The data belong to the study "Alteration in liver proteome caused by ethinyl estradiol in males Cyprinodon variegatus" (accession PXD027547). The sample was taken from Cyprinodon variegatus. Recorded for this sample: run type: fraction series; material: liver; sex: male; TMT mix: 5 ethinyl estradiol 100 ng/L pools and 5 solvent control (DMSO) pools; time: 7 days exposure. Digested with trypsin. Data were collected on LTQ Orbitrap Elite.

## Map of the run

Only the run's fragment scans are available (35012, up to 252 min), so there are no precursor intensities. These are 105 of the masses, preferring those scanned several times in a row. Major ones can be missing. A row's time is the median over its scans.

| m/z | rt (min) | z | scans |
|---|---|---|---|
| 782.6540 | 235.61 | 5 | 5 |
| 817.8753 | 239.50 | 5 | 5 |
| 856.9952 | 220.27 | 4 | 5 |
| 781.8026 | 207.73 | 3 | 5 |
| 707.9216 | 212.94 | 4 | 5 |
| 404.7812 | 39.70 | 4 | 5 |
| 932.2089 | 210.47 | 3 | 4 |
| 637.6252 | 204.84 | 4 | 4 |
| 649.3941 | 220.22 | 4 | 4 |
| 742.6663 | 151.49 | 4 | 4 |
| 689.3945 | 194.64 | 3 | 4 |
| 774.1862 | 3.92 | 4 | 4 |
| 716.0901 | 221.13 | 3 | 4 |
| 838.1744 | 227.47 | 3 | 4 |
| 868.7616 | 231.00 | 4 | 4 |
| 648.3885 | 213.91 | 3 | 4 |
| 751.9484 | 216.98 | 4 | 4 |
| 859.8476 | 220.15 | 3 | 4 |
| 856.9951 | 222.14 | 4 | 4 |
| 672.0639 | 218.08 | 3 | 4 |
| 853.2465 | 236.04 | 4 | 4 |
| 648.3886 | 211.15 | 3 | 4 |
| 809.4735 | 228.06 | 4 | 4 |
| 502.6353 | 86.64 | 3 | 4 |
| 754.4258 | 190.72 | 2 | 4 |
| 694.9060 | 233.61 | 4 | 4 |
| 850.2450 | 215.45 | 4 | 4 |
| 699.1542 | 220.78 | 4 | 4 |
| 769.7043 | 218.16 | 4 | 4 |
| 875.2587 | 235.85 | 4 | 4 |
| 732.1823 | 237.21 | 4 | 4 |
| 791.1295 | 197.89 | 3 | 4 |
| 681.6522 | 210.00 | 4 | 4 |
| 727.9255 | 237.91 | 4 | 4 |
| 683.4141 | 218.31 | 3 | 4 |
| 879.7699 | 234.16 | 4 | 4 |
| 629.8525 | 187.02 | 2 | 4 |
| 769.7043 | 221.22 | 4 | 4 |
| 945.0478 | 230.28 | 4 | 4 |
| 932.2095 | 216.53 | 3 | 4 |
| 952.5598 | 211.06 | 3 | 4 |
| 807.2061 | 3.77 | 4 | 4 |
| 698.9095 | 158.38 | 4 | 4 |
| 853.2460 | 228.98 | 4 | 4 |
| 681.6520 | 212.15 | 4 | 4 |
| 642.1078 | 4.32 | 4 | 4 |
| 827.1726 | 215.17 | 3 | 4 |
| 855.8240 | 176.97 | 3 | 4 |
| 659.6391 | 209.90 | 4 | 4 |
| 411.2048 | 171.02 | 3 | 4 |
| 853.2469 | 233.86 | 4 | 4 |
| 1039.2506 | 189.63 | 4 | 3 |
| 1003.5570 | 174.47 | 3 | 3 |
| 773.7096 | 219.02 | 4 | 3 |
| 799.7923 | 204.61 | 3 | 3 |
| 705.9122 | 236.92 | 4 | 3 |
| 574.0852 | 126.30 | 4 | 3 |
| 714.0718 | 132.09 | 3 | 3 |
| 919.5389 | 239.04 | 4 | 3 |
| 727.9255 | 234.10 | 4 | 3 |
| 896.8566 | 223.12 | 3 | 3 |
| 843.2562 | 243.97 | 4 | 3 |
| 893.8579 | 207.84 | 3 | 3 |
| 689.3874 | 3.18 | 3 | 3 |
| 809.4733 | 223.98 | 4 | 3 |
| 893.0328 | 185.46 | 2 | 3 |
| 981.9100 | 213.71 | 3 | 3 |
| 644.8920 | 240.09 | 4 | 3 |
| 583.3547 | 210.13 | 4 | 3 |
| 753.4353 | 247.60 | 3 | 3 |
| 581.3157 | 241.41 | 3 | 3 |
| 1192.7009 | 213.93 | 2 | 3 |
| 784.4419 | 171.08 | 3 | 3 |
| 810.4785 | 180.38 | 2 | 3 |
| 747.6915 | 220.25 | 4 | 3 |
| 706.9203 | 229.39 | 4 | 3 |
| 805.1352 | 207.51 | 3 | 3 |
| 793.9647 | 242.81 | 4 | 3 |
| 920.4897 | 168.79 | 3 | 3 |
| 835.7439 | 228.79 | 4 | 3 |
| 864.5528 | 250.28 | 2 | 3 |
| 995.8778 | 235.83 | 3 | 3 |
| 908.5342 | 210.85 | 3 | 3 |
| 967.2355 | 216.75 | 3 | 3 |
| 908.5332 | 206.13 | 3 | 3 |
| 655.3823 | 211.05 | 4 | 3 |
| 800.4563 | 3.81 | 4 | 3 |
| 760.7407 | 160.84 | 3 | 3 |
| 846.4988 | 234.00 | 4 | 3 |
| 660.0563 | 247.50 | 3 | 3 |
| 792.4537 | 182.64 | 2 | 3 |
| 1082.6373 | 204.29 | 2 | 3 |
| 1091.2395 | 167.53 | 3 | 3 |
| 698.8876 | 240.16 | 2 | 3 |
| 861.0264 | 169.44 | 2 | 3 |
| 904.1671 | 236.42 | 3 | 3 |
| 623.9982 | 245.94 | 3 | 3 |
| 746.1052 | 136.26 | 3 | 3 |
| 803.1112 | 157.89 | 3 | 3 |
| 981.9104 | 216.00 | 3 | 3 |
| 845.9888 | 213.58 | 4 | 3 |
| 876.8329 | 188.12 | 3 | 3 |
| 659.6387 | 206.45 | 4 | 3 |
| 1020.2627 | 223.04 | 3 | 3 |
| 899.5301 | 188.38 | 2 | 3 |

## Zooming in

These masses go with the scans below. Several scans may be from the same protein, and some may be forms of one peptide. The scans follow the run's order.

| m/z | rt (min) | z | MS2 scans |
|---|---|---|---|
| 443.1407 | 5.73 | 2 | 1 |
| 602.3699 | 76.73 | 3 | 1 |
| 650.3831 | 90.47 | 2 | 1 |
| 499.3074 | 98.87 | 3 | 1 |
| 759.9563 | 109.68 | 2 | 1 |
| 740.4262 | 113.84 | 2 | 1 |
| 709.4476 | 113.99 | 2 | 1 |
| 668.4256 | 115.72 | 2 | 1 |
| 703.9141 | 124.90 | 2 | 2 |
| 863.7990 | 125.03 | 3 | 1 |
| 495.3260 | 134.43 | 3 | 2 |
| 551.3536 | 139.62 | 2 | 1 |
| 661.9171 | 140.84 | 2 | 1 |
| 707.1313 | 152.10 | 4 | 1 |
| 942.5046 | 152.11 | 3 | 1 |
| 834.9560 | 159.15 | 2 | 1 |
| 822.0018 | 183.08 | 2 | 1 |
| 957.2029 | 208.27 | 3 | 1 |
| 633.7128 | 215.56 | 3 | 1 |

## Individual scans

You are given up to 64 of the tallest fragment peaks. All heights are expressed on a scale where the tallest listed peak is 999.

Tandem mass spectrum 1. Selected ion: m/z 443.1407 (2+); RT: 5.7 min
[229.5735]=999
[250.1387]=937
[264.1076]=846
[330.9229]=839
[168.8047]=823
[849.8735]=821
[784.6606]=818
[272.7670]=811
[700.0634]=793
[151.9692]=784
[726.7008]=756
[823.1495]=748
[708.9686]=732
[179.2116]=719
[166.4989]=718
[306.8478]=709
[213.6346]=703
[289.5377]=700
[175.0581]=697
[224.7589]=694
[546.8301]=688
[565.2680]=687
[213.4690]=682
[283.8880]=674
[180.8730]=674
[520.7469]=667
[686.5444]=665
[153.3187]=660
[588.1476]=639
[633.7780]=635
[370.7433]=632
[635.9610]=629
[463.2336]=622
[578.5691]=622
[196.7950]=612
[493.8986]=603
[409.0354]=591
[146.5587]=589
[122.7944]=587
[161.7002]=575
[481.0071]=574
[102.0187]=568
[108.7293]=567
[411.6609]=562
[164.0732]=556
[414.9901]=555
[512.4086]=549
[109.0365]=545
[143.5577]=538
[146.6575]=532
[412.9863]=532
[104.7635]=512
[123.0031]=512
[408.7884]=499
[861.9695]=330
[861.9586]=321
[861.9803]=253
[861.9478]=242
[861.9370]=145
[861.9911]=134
Ranked matches: none found

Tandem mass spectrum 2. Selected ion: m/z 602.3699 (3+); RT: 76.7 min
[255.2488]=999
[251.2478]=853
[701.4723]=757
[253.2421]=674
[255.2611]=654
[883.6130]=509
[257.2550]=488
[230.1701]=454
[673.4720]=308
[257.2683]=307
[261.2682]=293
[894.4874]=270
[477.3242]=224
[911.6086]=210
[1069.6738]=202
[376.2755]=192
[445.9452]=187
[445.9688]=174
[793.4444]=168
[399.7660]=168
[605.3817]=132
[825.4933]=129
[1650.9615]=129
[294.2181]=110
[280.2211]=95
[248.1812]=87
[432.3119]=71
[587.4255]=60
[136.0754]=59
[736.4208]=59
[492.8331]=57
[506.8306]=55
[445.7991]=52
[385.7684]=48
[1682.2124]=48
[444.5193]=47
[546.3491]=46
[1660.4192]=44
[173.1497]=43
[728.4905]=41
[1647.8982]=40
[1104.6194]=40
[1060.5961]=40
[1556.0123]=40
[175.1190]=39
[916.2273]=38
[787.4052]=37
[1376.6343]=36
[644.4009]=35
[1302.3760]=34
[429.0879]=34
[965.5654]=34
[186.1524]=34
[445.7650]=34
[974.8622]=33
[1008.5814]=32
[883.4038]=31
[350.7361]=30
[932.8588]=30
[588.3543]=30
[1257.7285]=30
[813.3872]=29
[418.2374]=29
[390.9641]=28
Ranked matches:
1) [+229.1629]-K[+229.1629]NPITGMQTK[+229.1629], confident
Peak labels:
ion	m/z
y1	376.2755
y2	477.3242
y3	605.3817
y4	736.4208
y5	793.4444
y6	894.4874
y8	1104.6194
b1	587.4255
b1++	294.2181
b2	701.4723
b3++	399.7660
b4	911.6086
b5++	506.8306
b6	1069.6738
y3-NH3	588.3543
a2	673.4720
a4	883.6130
cleaved tag	230.1701

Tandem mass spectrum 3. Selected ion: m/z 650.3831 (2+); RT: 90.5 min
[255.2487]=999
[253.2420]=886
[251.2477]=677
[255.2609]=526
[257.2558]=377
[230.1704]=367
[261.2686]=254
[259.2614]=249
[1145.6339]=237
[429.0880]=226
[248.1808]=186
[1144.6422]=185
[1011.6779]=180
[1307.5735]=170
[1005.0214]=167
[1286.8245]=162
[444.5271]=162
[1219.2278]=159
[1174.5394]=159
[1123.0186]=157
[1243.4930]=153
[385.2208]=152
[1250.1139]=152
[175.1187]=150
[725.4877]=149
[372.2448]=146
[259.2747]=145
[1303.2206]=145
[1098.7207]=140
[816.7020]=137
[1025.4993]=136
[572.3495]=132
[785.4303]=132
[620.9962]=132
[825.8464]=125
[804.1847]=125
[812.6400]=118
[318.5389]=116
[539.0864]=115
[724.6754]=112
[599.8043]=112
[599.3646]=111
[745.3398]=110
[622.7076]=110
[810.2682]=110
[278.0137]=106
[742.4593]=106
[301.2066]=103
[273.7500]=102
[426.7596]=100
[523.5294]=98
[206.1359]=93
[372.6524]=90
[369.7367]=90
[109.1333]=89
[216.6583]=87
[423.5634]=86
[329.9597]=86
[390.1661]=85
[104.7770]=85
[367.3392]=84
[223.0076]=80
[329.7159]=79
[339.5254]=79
Ranked matches:
1) [+229.1629]-AAINEGINLR, fairly confident
Peak labels:
ion	m/z
y1	175.1187
y5	572.3495
b1	301.2066
b2	372.2448
b4	599.3646
b6	785.4303
y3-NH3	385.2208
cleaved tag	230.1704

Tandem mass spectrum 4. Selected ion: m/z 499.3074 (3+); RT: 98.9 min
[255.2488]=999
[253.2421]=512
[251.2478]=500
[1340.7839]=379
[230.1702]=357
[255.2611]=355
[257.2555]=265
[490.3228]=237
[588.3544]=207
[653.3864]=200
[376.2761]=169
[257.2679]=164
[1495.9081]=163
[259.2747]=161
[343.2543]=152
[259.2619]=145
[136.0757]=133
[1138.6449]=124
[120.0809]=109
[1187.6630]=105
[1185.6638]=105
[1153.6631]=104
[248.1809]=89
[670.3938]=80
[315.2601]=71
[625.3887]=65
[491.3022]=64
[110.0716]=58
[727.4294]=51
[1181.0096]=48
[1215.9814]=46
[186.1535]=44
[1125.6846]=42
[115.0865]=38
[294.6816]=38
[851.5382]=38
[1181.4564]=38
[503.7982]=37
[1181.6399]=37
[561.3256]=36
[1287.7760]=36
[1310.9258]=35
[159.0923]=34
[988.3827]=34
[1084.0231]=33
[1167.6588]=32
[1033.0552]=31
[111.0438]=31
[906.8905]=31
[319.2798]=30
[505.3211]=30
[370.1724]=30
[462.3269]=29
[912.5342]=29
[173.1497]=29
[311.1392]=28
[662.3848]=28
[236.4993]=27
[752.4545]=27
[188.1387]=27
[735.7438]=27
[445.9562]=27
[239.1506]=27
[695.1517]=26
Ranked matches:
1) [+229.1629]-LFYVRPDK[+229.1629], confident
Peak labels:
ion	m/z
y1	376.2761
y2	491.3022
y3	588.3544
y3++	294.6816
y6++	503.7982
y7	1153.6631
b1	343.2543
b2	490.3228
b3	653.3864
b4	752.4545
y4-NH3	727.4294
a1	315.2601
a2	462.3269
a3	625.3887
prec	1495.9081
immonium F	120.0809
immonium Y	136.0757
cleaved tag	230.1702

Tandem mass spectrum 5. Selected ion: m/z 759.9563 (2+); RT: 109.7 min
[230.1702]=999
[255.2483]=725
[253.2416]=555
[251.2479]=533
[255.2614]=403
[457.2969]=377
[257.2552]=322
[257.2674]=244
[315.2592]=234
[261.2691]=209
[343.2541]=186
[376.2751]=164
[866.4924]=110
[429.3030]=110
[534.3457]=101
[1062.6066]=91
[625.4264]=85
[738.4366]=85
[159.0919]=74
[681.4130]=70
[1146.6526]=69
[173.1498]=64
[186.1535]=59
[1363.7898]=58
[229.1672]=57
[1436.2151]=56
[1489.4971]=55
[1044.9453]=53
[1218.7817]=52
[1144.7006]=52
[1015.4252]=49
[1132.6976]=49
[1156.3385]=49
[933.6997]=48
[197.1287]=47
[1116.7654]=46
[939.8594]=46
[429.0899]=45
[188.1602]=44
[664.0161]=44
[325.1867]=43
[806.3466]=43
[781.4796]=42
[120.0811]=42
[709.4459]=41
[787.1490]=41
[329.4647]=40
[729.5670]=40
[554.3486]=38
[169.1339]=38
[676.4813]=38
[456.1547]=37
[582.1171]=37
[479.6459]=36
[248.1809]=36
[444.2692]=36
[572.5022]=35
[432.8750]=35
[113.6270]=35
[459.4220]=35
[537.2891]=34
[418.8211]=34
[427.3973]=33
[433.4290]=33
Ranked matches:
1) [+229.1629]-INPVQGFSAK[+229.1629], confident
Peak labels:
ion	m/z
y1	376.2751
y3	534.3457
y4	681.4130
y5	738.4366
y6	866.4924
y8	1062.6066
b1	343.2541
b2	457.2969
b3	554.3486
b5	781.4796
a1	315.2592
a2	429.3030
int PVQ	325.1867
immonium F	120.0811
cleaved tag	230.1702

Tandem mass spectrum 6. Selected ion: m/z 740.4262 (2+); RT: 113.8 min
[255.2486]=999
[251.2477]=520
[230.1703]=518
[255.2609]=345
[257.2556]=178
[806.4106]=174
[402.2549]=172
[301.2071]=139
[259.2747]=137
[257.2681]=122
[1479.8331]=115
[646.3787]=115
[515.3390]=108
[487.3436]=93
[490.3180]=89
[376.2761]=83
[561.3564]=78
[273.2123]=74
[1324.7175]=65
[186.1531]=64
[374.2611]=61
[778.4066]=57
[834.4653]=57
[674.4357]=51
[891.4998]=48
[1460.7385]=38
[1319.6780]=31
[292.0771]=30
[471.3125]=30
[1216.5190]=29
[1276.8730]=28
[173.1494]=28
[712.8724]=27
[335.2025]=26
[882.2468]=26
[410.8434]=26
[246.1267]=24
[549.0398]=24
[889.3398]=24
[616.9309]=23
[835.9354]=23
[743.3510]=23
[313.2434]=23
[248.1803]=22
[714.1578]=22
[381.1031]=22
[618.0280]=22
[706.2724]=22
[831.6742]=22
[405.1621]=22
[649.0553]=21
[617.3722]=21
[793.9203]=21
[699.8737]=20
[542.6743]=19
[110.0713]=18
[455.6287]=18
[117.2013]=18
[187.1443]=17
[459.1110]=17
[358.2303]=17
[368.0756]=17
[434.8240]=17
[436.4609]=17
Ranked matches:
1) [+229.1629]-ATLMC[+57.0215]LANK[+229.1629], confident
Peak labels:
ion	m/z
y1	376.2761
y2	490.3180
y3	561.3564
y4	674.4357
y5	834.4653
b1	301.2071
b2	402.2549
b3	515.3390
b4	646.3787
b5	806.4106
a1	273.2123
a2	374.2611
a3	487.3436
prec	1479.8331
int LMC[+57.0215]	405.1621
cleaved tag	230.1703

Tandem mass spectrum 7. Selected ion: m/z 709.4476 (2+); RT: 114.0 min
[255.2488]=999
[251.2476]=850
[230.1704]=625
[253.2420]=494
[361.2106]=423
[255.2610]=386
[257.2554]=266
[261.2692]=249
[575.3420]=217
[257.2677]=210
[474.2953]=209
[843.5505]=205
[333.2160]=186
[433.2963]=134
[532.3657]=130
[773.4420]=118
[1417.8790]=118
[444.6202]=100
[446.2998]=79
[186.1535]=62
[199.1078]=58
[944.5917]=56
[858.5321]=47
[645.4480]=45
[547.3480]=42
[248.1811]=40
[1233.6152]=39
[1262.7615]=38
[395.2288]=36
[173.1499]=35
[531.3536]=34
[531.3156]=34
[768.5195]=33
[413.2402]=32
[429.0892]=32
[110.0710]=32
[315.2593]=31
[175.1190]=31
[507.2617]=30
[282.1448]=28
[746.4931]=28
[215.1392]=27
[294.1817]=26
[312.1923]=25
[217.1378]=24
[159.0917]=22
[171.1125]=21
Ranked matches:
1) [+229.1629]-MITPTIVK[+229.1629]G, confident
Peak labels:
ion	m/z
y2	433.2963
y3	532.3657
y4	645.4480
y5	746.4931
y6	843.5505
y7	944.5917
b1	361.2106
b2	474.2953
b3	575.3420
b5	773.4420
a1	333.2160
a2	446.2998
a3	547.3480
prec	1417.8790
int ITP-H2O	294.1817
int ITP	312.1923
int ITPT	413.2402
int PTIVK[+229.1629]	768.5195
cleaved tag	230.1704

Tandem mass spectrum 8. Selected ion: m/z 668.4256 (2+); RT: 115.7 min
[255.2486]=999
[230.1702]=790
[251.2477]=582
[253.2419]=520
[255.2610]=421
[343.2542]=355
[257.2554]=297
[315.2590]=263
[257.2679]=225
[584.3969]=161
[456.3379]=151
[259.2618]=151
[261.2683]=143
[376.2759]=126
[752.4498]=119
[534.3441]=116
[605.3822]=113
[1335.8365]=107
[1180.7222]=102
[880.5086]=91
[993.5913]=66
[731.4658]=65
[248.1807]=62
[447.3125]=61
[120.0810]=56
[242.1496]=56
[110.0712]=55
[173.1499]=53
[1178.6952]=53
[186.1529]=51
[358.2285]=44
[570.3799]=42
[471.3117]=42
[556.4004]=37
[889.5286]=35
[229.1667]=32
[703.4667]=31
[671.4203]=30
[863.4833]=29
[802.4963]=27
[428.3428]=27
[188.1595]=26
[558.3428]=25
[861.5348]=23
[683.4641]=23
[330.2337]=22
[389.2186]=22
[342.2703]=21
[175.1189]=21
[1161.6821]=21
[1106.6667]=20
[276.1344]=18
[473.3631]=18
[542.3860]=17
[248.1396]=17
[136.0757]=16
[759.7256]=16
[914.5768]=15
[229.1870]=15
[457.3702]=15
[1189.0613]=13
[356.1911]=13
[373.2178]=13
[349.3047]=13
Ranked matches:
1) [+229.1629]-IIQFASAK[+229.1629], confident
Peak labels:
ion	m/z
y1	376.2759
y2	447.3125
y3	534.3441
y4	605.3822
y5	752.4498
y6	880.5086
y7	993.5913
b1	343.2542
b2	456.3379
b3	584.3969
b4	731.4658
b5	802.4963
b6	889.5286
y6-NH3	863.4833
a1	315.2590
a2	428.3428
a3	556.4004
a4	703.4667
a6	861.5348
prec	1335.8365
int IQF	389.2186
immonium F	120.0810
cleaved tag	230.1702

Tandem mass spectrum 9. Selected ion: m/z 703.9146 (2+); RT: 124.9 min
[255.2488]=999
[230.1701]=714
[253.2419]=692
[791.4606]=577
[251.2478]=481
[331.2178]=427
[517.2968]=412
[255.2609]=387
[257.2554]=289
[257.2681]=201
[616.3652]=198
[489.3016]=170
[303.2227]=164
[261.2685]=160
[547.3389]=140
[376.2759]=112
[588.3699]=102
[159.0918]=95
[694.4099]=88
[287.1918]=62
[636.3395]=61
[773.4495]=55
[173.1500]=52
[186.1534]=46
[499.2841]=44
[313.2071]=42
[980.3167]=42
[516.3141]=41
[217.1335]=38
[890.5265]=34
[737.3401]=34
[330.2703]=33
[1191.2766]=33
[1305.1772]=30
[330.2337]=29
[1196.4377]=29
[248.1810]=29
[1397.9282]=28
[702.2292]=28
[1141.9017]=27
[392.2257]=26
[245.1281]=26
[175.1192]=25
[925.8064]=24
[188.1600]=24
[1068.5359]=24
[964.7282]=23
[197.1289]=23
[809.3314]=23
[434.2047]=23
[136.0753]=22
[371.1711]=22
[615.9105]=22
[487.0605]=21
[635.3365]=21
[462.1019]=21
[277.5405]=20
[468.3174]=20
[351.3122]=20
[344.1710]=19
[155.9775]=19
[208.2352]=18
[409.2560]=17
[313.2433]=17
Ranked matches:
1) [+229.1629]-TWVPFGNK[+229.1629], confident
Peak labels:
ion	m/z
y1	376.2759
y3	547.3389
y4	694.4099
y5	791.4606
y6	890.5265
b1	331.2178
b2	517.2968
b3	616.3652
b2-H2O	499.2841
a1	303.2227
a2	489.3016
a3	588.3699
immonium W	159.0918
cleaved tag	230.1701

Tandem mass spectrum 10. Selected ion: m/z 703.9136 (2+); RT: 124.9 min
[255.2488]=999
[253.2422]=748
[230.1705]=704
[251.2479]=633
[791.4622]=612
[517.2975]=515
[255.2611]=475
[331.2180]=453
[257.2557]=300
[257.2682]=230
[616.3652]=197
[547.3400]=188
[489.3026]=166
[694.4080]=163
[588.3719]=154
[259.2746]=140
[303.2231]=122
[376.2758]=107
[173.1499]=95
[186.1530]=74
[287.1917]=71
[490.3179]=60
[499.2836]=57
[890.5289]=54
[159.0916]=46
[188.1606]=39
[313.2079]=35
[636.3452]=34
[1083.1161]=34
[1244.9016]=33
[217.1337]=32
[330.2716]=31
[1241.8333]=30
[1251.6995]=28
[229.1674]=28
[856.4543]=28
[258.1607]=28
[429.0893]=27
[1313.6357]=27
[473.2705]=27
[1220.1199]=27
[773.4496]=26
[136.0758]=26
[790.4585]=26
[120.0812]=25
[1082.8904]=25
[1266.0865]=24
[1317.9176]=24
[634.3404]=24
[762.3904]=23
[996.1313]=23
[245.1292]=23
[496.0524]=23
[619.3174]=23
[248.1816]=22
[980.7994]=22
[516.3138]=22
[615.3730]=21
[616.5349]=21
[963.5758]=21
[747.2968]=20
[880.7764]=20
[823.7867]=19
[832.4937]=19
Same precursor as scan 9 and at about the same time. Recurring here: that scan's b1, b2, b3, y1, y3, y4, y5 and y6.
Ranked matches:
1) [+229.1629]-TWVPFGNK[+229.1629], confident
Peak labels:
ion	m/z
y1	376.2758
y2	490.3179
y3	547.3400
y4	694.4080
y5	791.4622
y6	890.5289
b1	331.2180
b2	517.2975
b3	616.3652
b2-H2O	499.2836
a1	303.2231
a2	489.3026
a3	588.3719
immonium F	120.0812
immonium W	159.0916
cleaved tag	230.1705

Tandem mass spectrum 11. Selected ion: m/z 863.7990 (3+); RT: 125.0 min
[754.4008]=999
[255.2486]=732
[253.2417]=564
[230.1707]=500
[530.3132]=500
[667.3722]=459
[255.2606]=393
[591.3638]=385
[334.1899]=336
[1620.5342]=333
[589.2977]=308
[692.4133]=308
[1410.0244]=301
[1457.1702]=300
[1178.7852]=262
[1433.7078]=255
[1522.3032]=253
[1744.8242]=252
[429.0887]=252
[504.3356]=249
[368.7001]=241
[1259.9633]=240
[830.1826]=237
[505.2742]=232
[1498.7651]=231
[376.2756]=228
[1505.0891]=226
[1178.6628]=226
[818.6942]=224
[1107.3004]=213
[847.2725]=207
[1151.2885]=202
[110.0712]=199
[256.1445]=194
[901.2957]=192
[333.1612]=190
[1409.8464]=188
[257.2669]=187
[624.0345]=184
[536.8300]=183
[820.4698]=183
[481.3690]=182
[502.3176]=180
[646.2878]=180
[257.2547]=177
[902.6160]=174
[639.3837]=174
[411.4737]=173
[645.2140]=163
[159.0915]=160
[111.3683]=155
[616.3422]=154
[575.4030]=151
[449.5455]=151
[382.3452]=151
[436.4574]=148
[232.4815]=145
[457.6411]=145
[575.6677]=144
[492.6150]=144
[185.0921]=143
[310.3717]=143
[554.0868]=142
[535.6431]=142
Ranked matches:
1) [+229.1629]-GATAHSPWTGVSQFLQTSQK[+229.1629], fairly confident
Peak labels:
ion	m/z
y1	376.2756
y2	504.3356
y3	591.3638
y4	692.4133
y5	820.4698
b4	530.3132
b5	667.3722
b5++	334.1899
b6	754.4008
b6-H2O++	368.7001
b10-H2O++	589.2977
a4	502.3176
immonium H	110.0712
immonium W	159.0915
cleaved tag	230.1707

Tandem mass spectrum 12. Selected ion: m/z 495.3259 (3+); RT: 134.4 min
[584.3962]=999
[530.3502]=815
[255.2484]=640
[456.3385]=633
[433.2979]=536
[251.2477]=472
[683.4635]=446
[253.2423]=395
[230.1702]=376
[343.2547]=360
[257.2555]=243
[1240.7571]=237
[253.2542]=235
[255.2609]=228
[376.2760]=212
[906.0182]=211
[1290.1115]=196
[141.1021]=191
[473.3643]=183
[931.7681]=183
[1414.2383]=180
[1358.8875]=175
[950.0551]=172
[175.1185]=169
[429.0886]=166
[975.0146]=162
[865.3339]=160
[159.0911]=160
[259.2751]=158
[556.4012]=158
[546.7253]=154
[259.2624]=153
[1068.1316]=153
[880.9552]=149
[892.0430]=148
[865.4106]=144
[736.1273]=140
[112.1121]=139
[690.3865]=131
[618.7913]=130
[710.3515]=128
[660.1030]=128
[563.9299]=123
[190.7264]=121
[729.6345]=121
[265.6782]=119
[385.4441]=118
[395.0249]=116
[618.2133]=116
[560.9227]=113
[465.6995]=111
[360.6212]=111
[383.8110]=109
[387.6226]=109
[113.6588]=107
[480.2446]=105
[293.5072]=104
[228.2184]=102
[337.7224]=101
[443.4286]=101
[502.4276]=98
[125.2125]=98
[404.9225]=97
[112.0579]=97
Ranked matches:
1) [+229.1629]-LLQVLGTPGK[+229.1629], confident
Peak labels:
ion	m/z
y1	376.2760
y2	433.2979
y3	530.3502
y3++	265.6782
b1	343.2547
b2	456.3385
b3	584.3962
b4	683.4635
a3	556.4012
cleaved tag	230.1702

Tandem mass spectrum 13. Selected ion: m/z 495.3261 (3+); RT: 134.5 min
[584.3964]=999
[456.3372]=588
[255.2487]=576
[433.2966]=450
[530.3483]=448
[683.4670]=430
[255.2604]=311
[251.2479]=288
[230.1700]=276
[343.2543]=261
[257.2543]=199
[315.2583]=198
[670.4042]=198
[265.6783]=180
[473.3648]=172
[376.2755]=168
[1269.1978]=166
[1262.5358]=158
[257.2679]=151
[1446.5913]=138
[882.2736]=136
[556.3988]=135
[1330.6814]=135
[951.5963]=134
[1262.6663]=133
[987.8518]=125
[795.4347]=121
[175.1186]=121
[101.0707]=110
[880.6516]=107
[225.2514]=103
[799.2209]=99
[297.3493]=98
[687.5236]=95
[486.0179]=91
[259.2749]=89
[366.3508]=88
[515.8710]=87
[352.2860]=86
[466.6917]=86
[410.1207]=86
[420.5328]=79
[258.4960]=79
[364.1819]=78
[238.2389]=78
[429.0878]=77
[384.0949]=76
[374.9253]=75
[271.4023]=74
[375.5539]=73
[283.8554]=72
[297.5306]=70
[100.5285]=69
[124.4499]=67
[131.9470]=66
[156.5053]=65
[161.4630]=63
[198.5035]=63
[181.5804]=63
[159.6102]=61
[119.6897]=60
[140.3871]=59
The same precursor as scan 12 and at about the same time. Recurring here: that scan's b1, b2, b3, b4, y1, y2, y3 and y3++.
Ranked matches:
1) [+229.1629]-LLQVLGTPGK[+229.1629], confident
Peak labels:
ion	m/z
y1	376.2755
y2	433.2966
y3	530.3483
y3++	265.6783
b1	343.2543
b2	456.3372
b3	584.3964
b4	683.4670
y5-H2O	670.4042
a1	315.2583
a3	556.3988
immonium Q	101.0707
cleaved tag	230.1700

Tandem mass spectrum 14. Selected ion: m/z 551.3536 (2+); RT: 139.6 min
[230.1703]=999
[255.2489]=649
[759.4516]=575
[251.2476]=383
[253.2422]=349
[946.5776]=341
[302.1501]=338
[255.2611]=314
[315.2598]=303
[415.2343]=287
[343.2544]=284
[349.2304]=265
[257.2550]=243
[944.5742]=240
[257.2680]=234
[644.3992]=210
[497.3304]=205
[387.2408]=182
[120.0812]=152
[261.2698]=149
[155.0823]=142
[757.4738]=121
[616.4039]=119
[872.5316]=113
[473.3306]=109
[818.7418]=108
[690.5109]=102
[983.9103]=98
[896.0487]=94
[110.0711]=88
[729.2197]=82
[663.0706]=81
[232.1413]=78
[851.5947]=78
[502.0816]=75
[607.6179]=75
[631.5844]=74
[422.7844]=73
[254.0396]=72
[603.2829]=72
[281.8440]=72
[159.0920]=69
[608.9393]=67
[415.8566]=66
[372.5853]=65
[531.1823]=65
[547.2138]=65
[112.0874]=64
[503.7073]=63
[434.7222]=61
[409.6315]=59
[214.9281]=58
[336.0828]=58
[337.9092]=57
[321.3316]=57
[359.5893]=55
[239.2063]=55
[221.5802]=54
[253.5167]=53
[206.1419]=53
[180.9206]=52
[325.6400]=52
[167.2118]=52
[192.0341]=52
Ranked matches:
1) [+229.1629]-LPGFLIGR, fairly confident
Peak labels:
ion	m/z
y2	232.1413
y7	759.4516
b1	343.2544
b3	497.3304
b4	644.3992
b5	757.4738
a1	315.2598
a4	616.4039
immonium R-NH3	112.0874
immonium F	120.0812
cleaved tag	230.1703

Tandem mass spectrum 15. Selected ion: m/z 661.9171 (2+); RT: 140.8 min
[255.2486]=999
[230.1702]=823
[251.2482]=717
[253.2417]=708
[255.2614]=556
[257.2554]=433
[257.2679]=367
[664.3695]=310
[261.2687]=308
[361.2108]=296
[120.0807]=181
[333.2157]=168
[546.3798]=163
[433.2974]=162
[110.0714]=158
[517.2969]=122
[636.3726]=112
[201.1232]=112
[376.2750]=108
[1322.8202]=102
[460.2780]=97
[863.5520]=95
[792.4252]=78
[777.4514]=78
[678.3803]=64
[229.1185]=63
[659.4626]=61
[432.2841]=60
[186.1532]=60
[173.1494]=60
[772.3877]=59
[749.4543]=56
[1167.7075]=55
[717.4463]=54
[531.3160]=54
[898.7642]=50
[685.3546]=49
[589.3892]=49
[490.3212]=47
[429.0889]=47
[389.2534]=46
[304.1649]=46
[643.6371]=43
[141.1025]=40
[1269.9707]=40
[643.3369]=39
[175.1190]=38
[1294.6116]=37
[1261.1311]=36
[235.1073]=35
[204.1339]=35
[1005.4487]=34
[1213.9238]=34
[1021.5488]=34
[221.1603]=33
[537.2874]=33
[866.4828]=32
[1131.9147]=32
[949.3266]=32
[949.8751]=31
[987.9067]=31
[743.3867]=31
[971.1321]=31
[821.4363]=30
Ranked matches:
1) [+229.1629]-MVGFIIGK[+229.1629], confident
Peak labels:
ion	m/z
y1	376.2750
y2	433.2974
y3	546.3798
y4	659.4626
y6	863.5520
y6++	432.2841
b1	361.2108
b2	460.2780
b3	517.2969
b4	664.3695
b5	777.4514
a1	333.2157
a4	636.3726
a5	749.4543
prec	1322.8202
int VGF	304.1649
immonium F	120.0807
cleaved tag	230.1702

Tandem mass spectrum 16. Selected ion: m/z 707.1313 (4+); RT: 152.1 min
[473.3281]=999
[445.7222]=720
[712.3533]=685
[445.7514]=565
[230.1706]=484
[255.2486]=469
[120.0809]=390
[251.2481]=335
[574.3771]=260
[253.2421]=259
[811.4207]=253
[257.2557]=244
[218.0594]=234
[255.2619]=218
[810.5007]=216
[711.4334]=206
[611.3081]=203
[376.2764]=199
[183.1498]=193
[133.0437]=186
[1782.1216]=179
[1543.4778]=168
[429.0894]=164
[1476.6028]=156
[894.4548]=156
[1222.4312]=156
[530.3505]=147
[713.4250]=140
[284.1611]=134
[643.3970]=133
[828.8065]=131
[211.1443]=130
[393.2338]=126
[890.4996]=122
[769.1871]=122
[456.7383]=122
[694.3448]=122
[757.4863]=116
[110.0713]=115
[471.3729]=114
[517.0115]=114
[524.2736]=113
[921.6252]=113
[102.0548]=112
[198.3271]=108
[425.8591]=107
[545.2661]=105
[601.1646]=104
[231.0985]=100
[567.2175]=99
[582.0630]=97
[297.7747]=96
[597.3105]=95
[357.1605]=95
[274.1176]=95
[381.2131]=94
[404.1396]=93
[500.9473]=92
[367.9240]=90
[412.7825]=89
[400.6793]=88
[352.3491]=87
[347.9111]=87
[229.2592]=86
Ranked matches:
1) [+229.1629]-YMSTVTEFGC[+57.0215]VPISTLVHTPK[+229.1629], confident
Peak labels:
ion	m/z
y1	376.2764
y2	473.3281
y3	574.3771
y4	711.4334
y5	810.5007
b1	393.2338
b2	524.2736
b3	611.3081
b4	712.3533
b5	811.4207
b4-H2O	694.3448
b6-H2O	894.4548
int C[+57.0215]VP	357.1605
immonium E	102.0548
immonium H	110.0713
immonium F	120.0809
immonium C(cam)	133.0437
cleaved tag	230.1706

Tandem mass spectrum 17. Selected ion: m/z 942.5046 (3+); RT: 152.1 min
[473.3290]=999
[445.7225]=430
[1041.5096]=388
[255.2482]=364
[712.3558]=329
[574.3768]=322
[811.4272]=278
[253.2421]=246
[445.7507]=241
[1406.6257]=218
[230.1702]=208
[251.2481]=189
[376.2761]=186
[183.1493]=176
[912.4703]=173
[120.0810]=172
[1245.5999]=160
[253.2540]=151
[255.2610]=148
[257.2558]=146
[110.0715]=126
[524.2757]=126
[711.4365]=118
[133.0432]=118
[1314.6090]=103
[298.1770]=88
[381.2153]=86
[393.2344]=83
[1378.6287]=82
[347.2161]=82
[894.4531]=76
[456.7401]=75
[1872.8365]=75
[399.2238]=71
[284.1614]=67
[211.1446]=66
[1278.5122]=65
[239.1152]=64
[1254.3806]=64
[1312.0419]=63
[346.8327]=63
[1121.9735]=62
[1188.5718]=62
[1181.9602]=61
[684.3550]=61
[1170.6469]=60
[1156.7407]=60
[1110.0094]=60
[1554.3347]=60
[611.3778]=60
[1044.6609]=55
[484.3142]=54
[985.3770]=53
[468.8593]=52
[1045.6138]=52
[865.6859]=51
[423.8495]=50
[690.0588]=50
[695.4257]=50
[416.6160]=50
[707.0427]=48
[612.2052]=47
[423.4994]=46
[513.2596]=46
The same neutral mass as scan 16, at another charge and at about the same time. The peaks in common include scan 16's b1, b2, b4, b5, y1, y2, y3 and y4.
Ranked matches:
1) [+229.1629]-YMSTVTEFGC[+57.0215]VPISTLVHTPK[+229.1629], confident
Peak labels:
ion	m/z
y1	376.2761
y2	473.3290
y3	574.3768
y4	711.4365
b1	393.2344
b2	524.2757
b4	712.3558
b5	811.4272
b6	912.4703
b7	1041.5096
b8	1188.5718
b9	1245.5999
y4-H2O++	347.2161
b6-H2O	894.4531
a4	684.3550
int PI-CO	183.1493
int PI	211.1446
int HT	239.1152
int PIS	298.1770
int PIST	399.2238
int PISTLV	611.3778
immonium H	110.0715
immonium F	120.0810
immonium C(cam)	133.0432
cleaved tag	230.1702

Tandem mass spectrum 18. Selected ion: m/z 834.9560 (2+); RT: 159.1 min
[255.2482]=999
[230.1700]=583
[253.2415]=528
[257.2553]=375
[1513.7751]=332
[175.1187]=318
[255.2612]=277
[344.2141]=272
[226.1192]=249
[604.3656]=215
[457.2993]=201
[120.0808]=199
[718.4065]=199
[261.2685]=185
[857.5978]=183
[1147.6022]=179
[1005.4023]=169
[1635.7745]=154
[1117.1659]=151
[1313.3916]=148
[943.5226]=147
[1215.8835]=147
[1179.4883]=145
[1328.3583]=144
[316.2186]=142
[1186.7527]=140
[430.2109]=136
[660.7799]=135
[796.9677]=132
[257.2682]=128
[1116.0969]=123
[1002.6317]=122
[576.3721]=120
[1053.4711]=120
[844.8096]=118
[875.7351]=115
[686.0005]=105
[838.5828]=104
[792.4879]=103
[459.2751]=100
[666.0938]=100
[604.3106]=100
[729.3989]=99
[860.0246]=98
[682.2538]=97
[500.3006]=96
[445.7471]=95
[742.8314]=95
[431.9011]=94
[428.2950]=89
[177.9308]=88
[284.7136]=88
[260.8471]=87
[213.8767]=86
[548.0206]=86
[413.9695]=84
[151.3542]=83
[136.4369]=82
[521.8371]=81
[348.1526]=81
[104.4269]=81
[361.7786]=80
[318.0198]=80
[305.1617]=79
Ranked matches:
1) [+229.1629]-NLFNPQFGSIFR, confident
Peak labels:
ion	m/z
y1	175.1187
b1	344.2141
b2	457.2993
b3	604.3656
b4	718.4065
b6	943.5226
b8	1147.6022
y2-NH3	305.1617
a1	316.2186
a3	576.3721
immonium F	120.0808
cleaved tag	230.1700

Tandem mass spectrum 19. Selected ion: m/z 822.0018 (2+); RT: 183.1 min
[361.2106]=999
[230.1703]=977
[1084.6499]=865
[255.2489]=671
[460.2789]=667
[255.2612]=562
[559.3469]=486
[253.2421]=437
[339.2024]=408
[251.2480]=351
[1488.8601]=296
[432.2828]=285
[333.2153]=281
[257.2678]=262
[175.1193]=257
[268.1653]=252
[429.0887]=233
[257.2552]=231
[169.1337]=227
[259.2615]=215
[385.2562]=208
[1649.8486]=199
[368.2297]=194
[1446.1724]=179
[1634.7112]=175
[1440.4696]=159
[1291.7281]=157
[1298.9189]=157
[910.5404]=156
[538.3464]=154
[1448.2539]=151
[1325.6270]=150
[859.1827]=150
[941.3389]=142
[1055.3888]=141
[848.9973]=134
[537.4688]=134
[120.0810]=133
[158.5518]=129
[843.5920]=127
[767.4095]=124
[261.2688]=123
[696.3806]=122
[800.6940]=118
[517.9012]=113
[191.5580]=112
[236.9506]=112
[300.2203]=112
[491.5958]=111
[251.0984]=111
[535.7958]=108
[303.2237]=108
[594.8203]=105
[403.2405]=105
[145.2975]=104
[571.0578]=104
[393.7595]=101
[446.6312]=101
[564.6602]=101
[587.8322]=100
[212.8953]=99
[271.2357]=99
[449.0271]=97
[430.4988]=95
Ranked matches:
1) [+229.1629]-MVVPVAALFTPLR, fairly confident
Peak labels:
ion	m/z
y1	175.1193
y3	385.2562
y10	1084.6499
b1	361.2106
b2	460.2789
b3	559.3469
y3-NH3	368.2297
a1	333.2153
a2	432.2828
int PVA	268.1653
int PVAA	339.2024
immonium F	120.0810
cleaved tag	230.1703

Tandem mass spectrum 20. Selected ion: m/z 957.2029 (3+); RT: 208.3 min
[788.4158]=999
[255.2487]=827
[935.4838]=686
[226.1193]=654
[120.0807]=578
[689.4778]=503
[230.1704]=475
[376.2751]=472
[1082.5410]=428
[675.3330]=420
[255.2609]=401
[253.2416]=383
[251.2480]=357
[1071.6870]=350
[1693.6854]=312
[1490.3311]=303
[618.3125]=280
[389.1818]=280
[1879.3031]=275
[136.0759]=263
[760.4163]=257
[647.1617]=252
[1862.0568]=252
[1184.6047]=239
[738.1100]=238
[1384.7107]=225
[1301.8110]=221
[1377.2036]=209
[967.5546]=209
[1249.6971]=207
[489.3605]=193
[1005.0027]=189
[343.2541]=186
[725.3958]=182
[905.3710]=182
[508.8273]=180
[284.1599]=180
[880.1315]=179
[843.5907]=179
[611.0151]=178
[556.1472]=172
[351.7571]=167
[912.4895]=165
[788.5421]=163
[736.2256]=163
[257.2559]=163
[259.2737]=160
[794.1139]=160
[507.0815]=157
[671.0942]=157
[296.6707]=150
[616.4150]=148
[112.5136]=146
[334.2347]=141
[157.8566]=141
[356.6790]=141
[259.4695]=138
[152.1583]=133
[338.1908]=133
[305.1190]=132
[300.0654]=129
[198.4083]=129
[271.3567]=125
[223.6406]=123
Ranked matches:
1) [+229.1629]-IC[+57.0215]DGIFFTPQYLNPSVVSLLK[+229.1629], confident
Peak labels:
ion	m/z
y1	376.2751
y2	489.3605
y4	689.4778
y5	788.5421
y8	1071.6870
b1	343.2541
b3	618.3125
b4	675.3330
b5	788.4158
b6	935.4838
a5	760.4163
int PSV	284.1599
int PQY	389.1818
immonium F	120.0807
immonium Y	136.0759
cleaved tag	230.1704

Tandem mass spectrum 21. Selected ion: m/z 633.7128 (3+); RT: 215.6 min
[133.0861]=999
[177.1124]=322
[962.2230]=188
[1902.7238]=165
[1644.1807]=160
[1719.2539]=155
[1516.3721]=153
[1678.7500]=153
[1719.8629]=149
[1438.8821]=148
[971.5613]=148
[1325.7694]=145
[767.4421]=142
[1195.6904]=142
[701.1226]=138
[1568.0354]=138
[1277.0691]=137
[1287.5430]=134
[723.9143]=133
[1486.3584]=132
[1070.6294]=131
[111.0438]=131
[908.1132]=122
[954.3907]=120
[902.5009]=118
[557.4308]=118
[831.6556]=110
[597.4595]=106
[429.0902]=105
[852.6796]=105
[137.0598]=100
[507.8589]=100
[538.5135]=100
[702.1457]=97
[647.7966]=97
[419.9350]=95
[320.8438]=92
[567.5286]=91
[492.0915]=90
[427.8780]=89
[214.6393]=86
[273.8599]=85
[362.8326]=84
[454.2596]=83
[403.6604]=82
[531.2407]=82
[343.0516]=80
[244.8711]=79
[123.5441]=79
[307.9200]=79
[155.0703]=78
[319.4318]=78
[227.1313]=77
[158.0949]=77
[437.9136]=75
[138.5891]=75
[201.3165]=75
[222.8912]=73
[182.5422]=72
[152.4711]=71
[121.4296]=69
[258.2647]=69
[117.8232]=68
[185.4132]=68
Ranked matches: unknown

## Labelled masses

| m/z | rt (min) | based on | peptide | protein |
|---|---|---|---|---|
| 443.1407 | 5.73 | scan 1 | unknown | - |
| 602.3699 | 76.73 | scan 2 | [+229.1629]-K[+229.1629]NPITGMQTK[+229.1629] | 5'-AMP-activated protein kinase catalytic subunit alpha-1 (A0A3Q2CI19) |
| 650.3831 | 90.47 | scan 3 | [+229.1629]-AAINEGINLR | Leukocyte cell derived chemotaxin 2, tandem duplicate 2 (A0A3Q2DN70) |
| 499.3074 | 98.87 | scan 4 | [+229.1629]-LFYVRPDK[+229.1629] | Leukocyte cell derived chemotaxin 2, tandem duplicate 2 (A0A3Q2DN70) |
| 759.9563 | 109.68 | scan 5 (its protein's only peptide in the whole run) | [+229.1629]-INPVQGFSAK[+229.1629] | Cytochrome c oxidase subunit 4 (A0A3Q2GGP2) (rests on one peptide) |
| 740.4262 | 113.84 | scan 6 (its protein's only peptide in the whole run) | [+229.1629]-ATLMC[+57.0215]LANK[+229.1629] | Ig-like domain-containing protein (A0A3Q2CGB1) (rests on one peptide) |
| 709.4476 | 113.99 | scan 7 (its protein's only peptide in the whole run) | [+229.1629]-MITPTIVK[+229.1629]G | Guanidinoacetate N-methyltransferase (A0A3Q2ECD4) (rests on one peptide) |
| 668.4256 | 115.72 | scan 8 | [+229.1629]-IIQFASAK[+229.1629] | ethanolamine-phosphate cytidylyltransferase (A0A3Q2E299) |
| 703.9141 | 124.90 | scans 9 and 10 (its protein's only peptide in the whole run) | [+229.1629]-TWVPFGNK[+229.1629] | CD302 molecule (A0A3Q2C8N7) (rests on one peptide) |
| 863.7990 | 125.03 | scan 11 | [+229.1629]-GATAHSPWTGVSQFLQTSQK[+229.1629] | ethanolamine-phosphate cytidylyltransferase (A0A3Q2E299) |
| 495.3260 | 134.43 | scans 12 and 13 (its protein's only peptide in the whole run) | [+229.1629]-LLQVLGTPGK[+229.1629] | NHL repeat-containing protein 3 (A0A3Q2FN97) (rests on one peptide) |
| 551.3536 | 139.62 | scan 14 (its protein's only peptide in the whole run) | [+229.1629]-LPGFLIGR | LETM1 domain containing 1 (A0A3Q2CRN8) (rests on one peptide) |
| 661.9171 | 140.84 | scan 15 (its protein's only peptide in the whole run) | [+229.1629]-MVGFIIGK[+229.1629] | Far upstream element (FUSE) binding protein 3 (A0A3Q2GME0) (rests on one peptide) |
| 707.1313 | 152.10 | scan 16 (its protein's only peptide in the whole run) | [+229.1629]-YMSTVTEFGC[+57.0215]VPISTLVHTPK[+229.1629] | Ependymin-2-like (A0A3Q2FR96) (rests on one peptide) |
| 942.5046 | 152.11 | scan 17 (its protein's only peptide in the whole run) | [+229.1629]-YMSTVTEFGC[+57.0215]VPISTLVHTPK[+229.1629] | Ependymin-2-like (A0A3Q2FR96) (rests on one peptide) |
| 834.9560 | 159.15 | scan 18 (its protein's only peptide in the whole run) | [+229.1629]-NLFNPQFGSIFR | 5'-nucleotidase domain containing 2 (A0A3Q2DHY9) (rests on one peptide) |
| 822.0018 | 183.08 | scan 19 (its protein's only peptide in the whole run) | [+229.1629]-MVVPVAALFTPLR | Protein transport protein SEC23 (A0A3Q2CS59) (rests on one peptide) |
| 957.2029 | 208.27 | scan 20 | [+229.1629]-IC[+57.0215]DGIFFTPQYLNPSVVSLLK[+229.1629] | 5'-AMP-activated protein kinase catalytic subunit alpha-1 (A0A3Q2CI19) |
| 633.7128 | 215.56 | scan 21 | unknown | - |

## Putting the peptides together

- Scans 2 and 20: 2 peptides of 5'-AMP-activated protein kinase catalytic subunit alpha-1 (A0A3Q2CI19). These scans cover residues 227-247 and 440-449 of its 564 residues.
- Scans 3 and 4: 2 peptides of Leukocyte cell derived chemotaxin 2, tandem duplicate 2 (A0A3Q2DN70). These scans cover residues 86-95 and 103-110 of its 153 residues.
- Scans 8 and 11: 2 peptides of ethanolamine-phosphate cytidylyltransferase (A0A3Q2E299). These scans cover residues 189-216 of its 401 residues.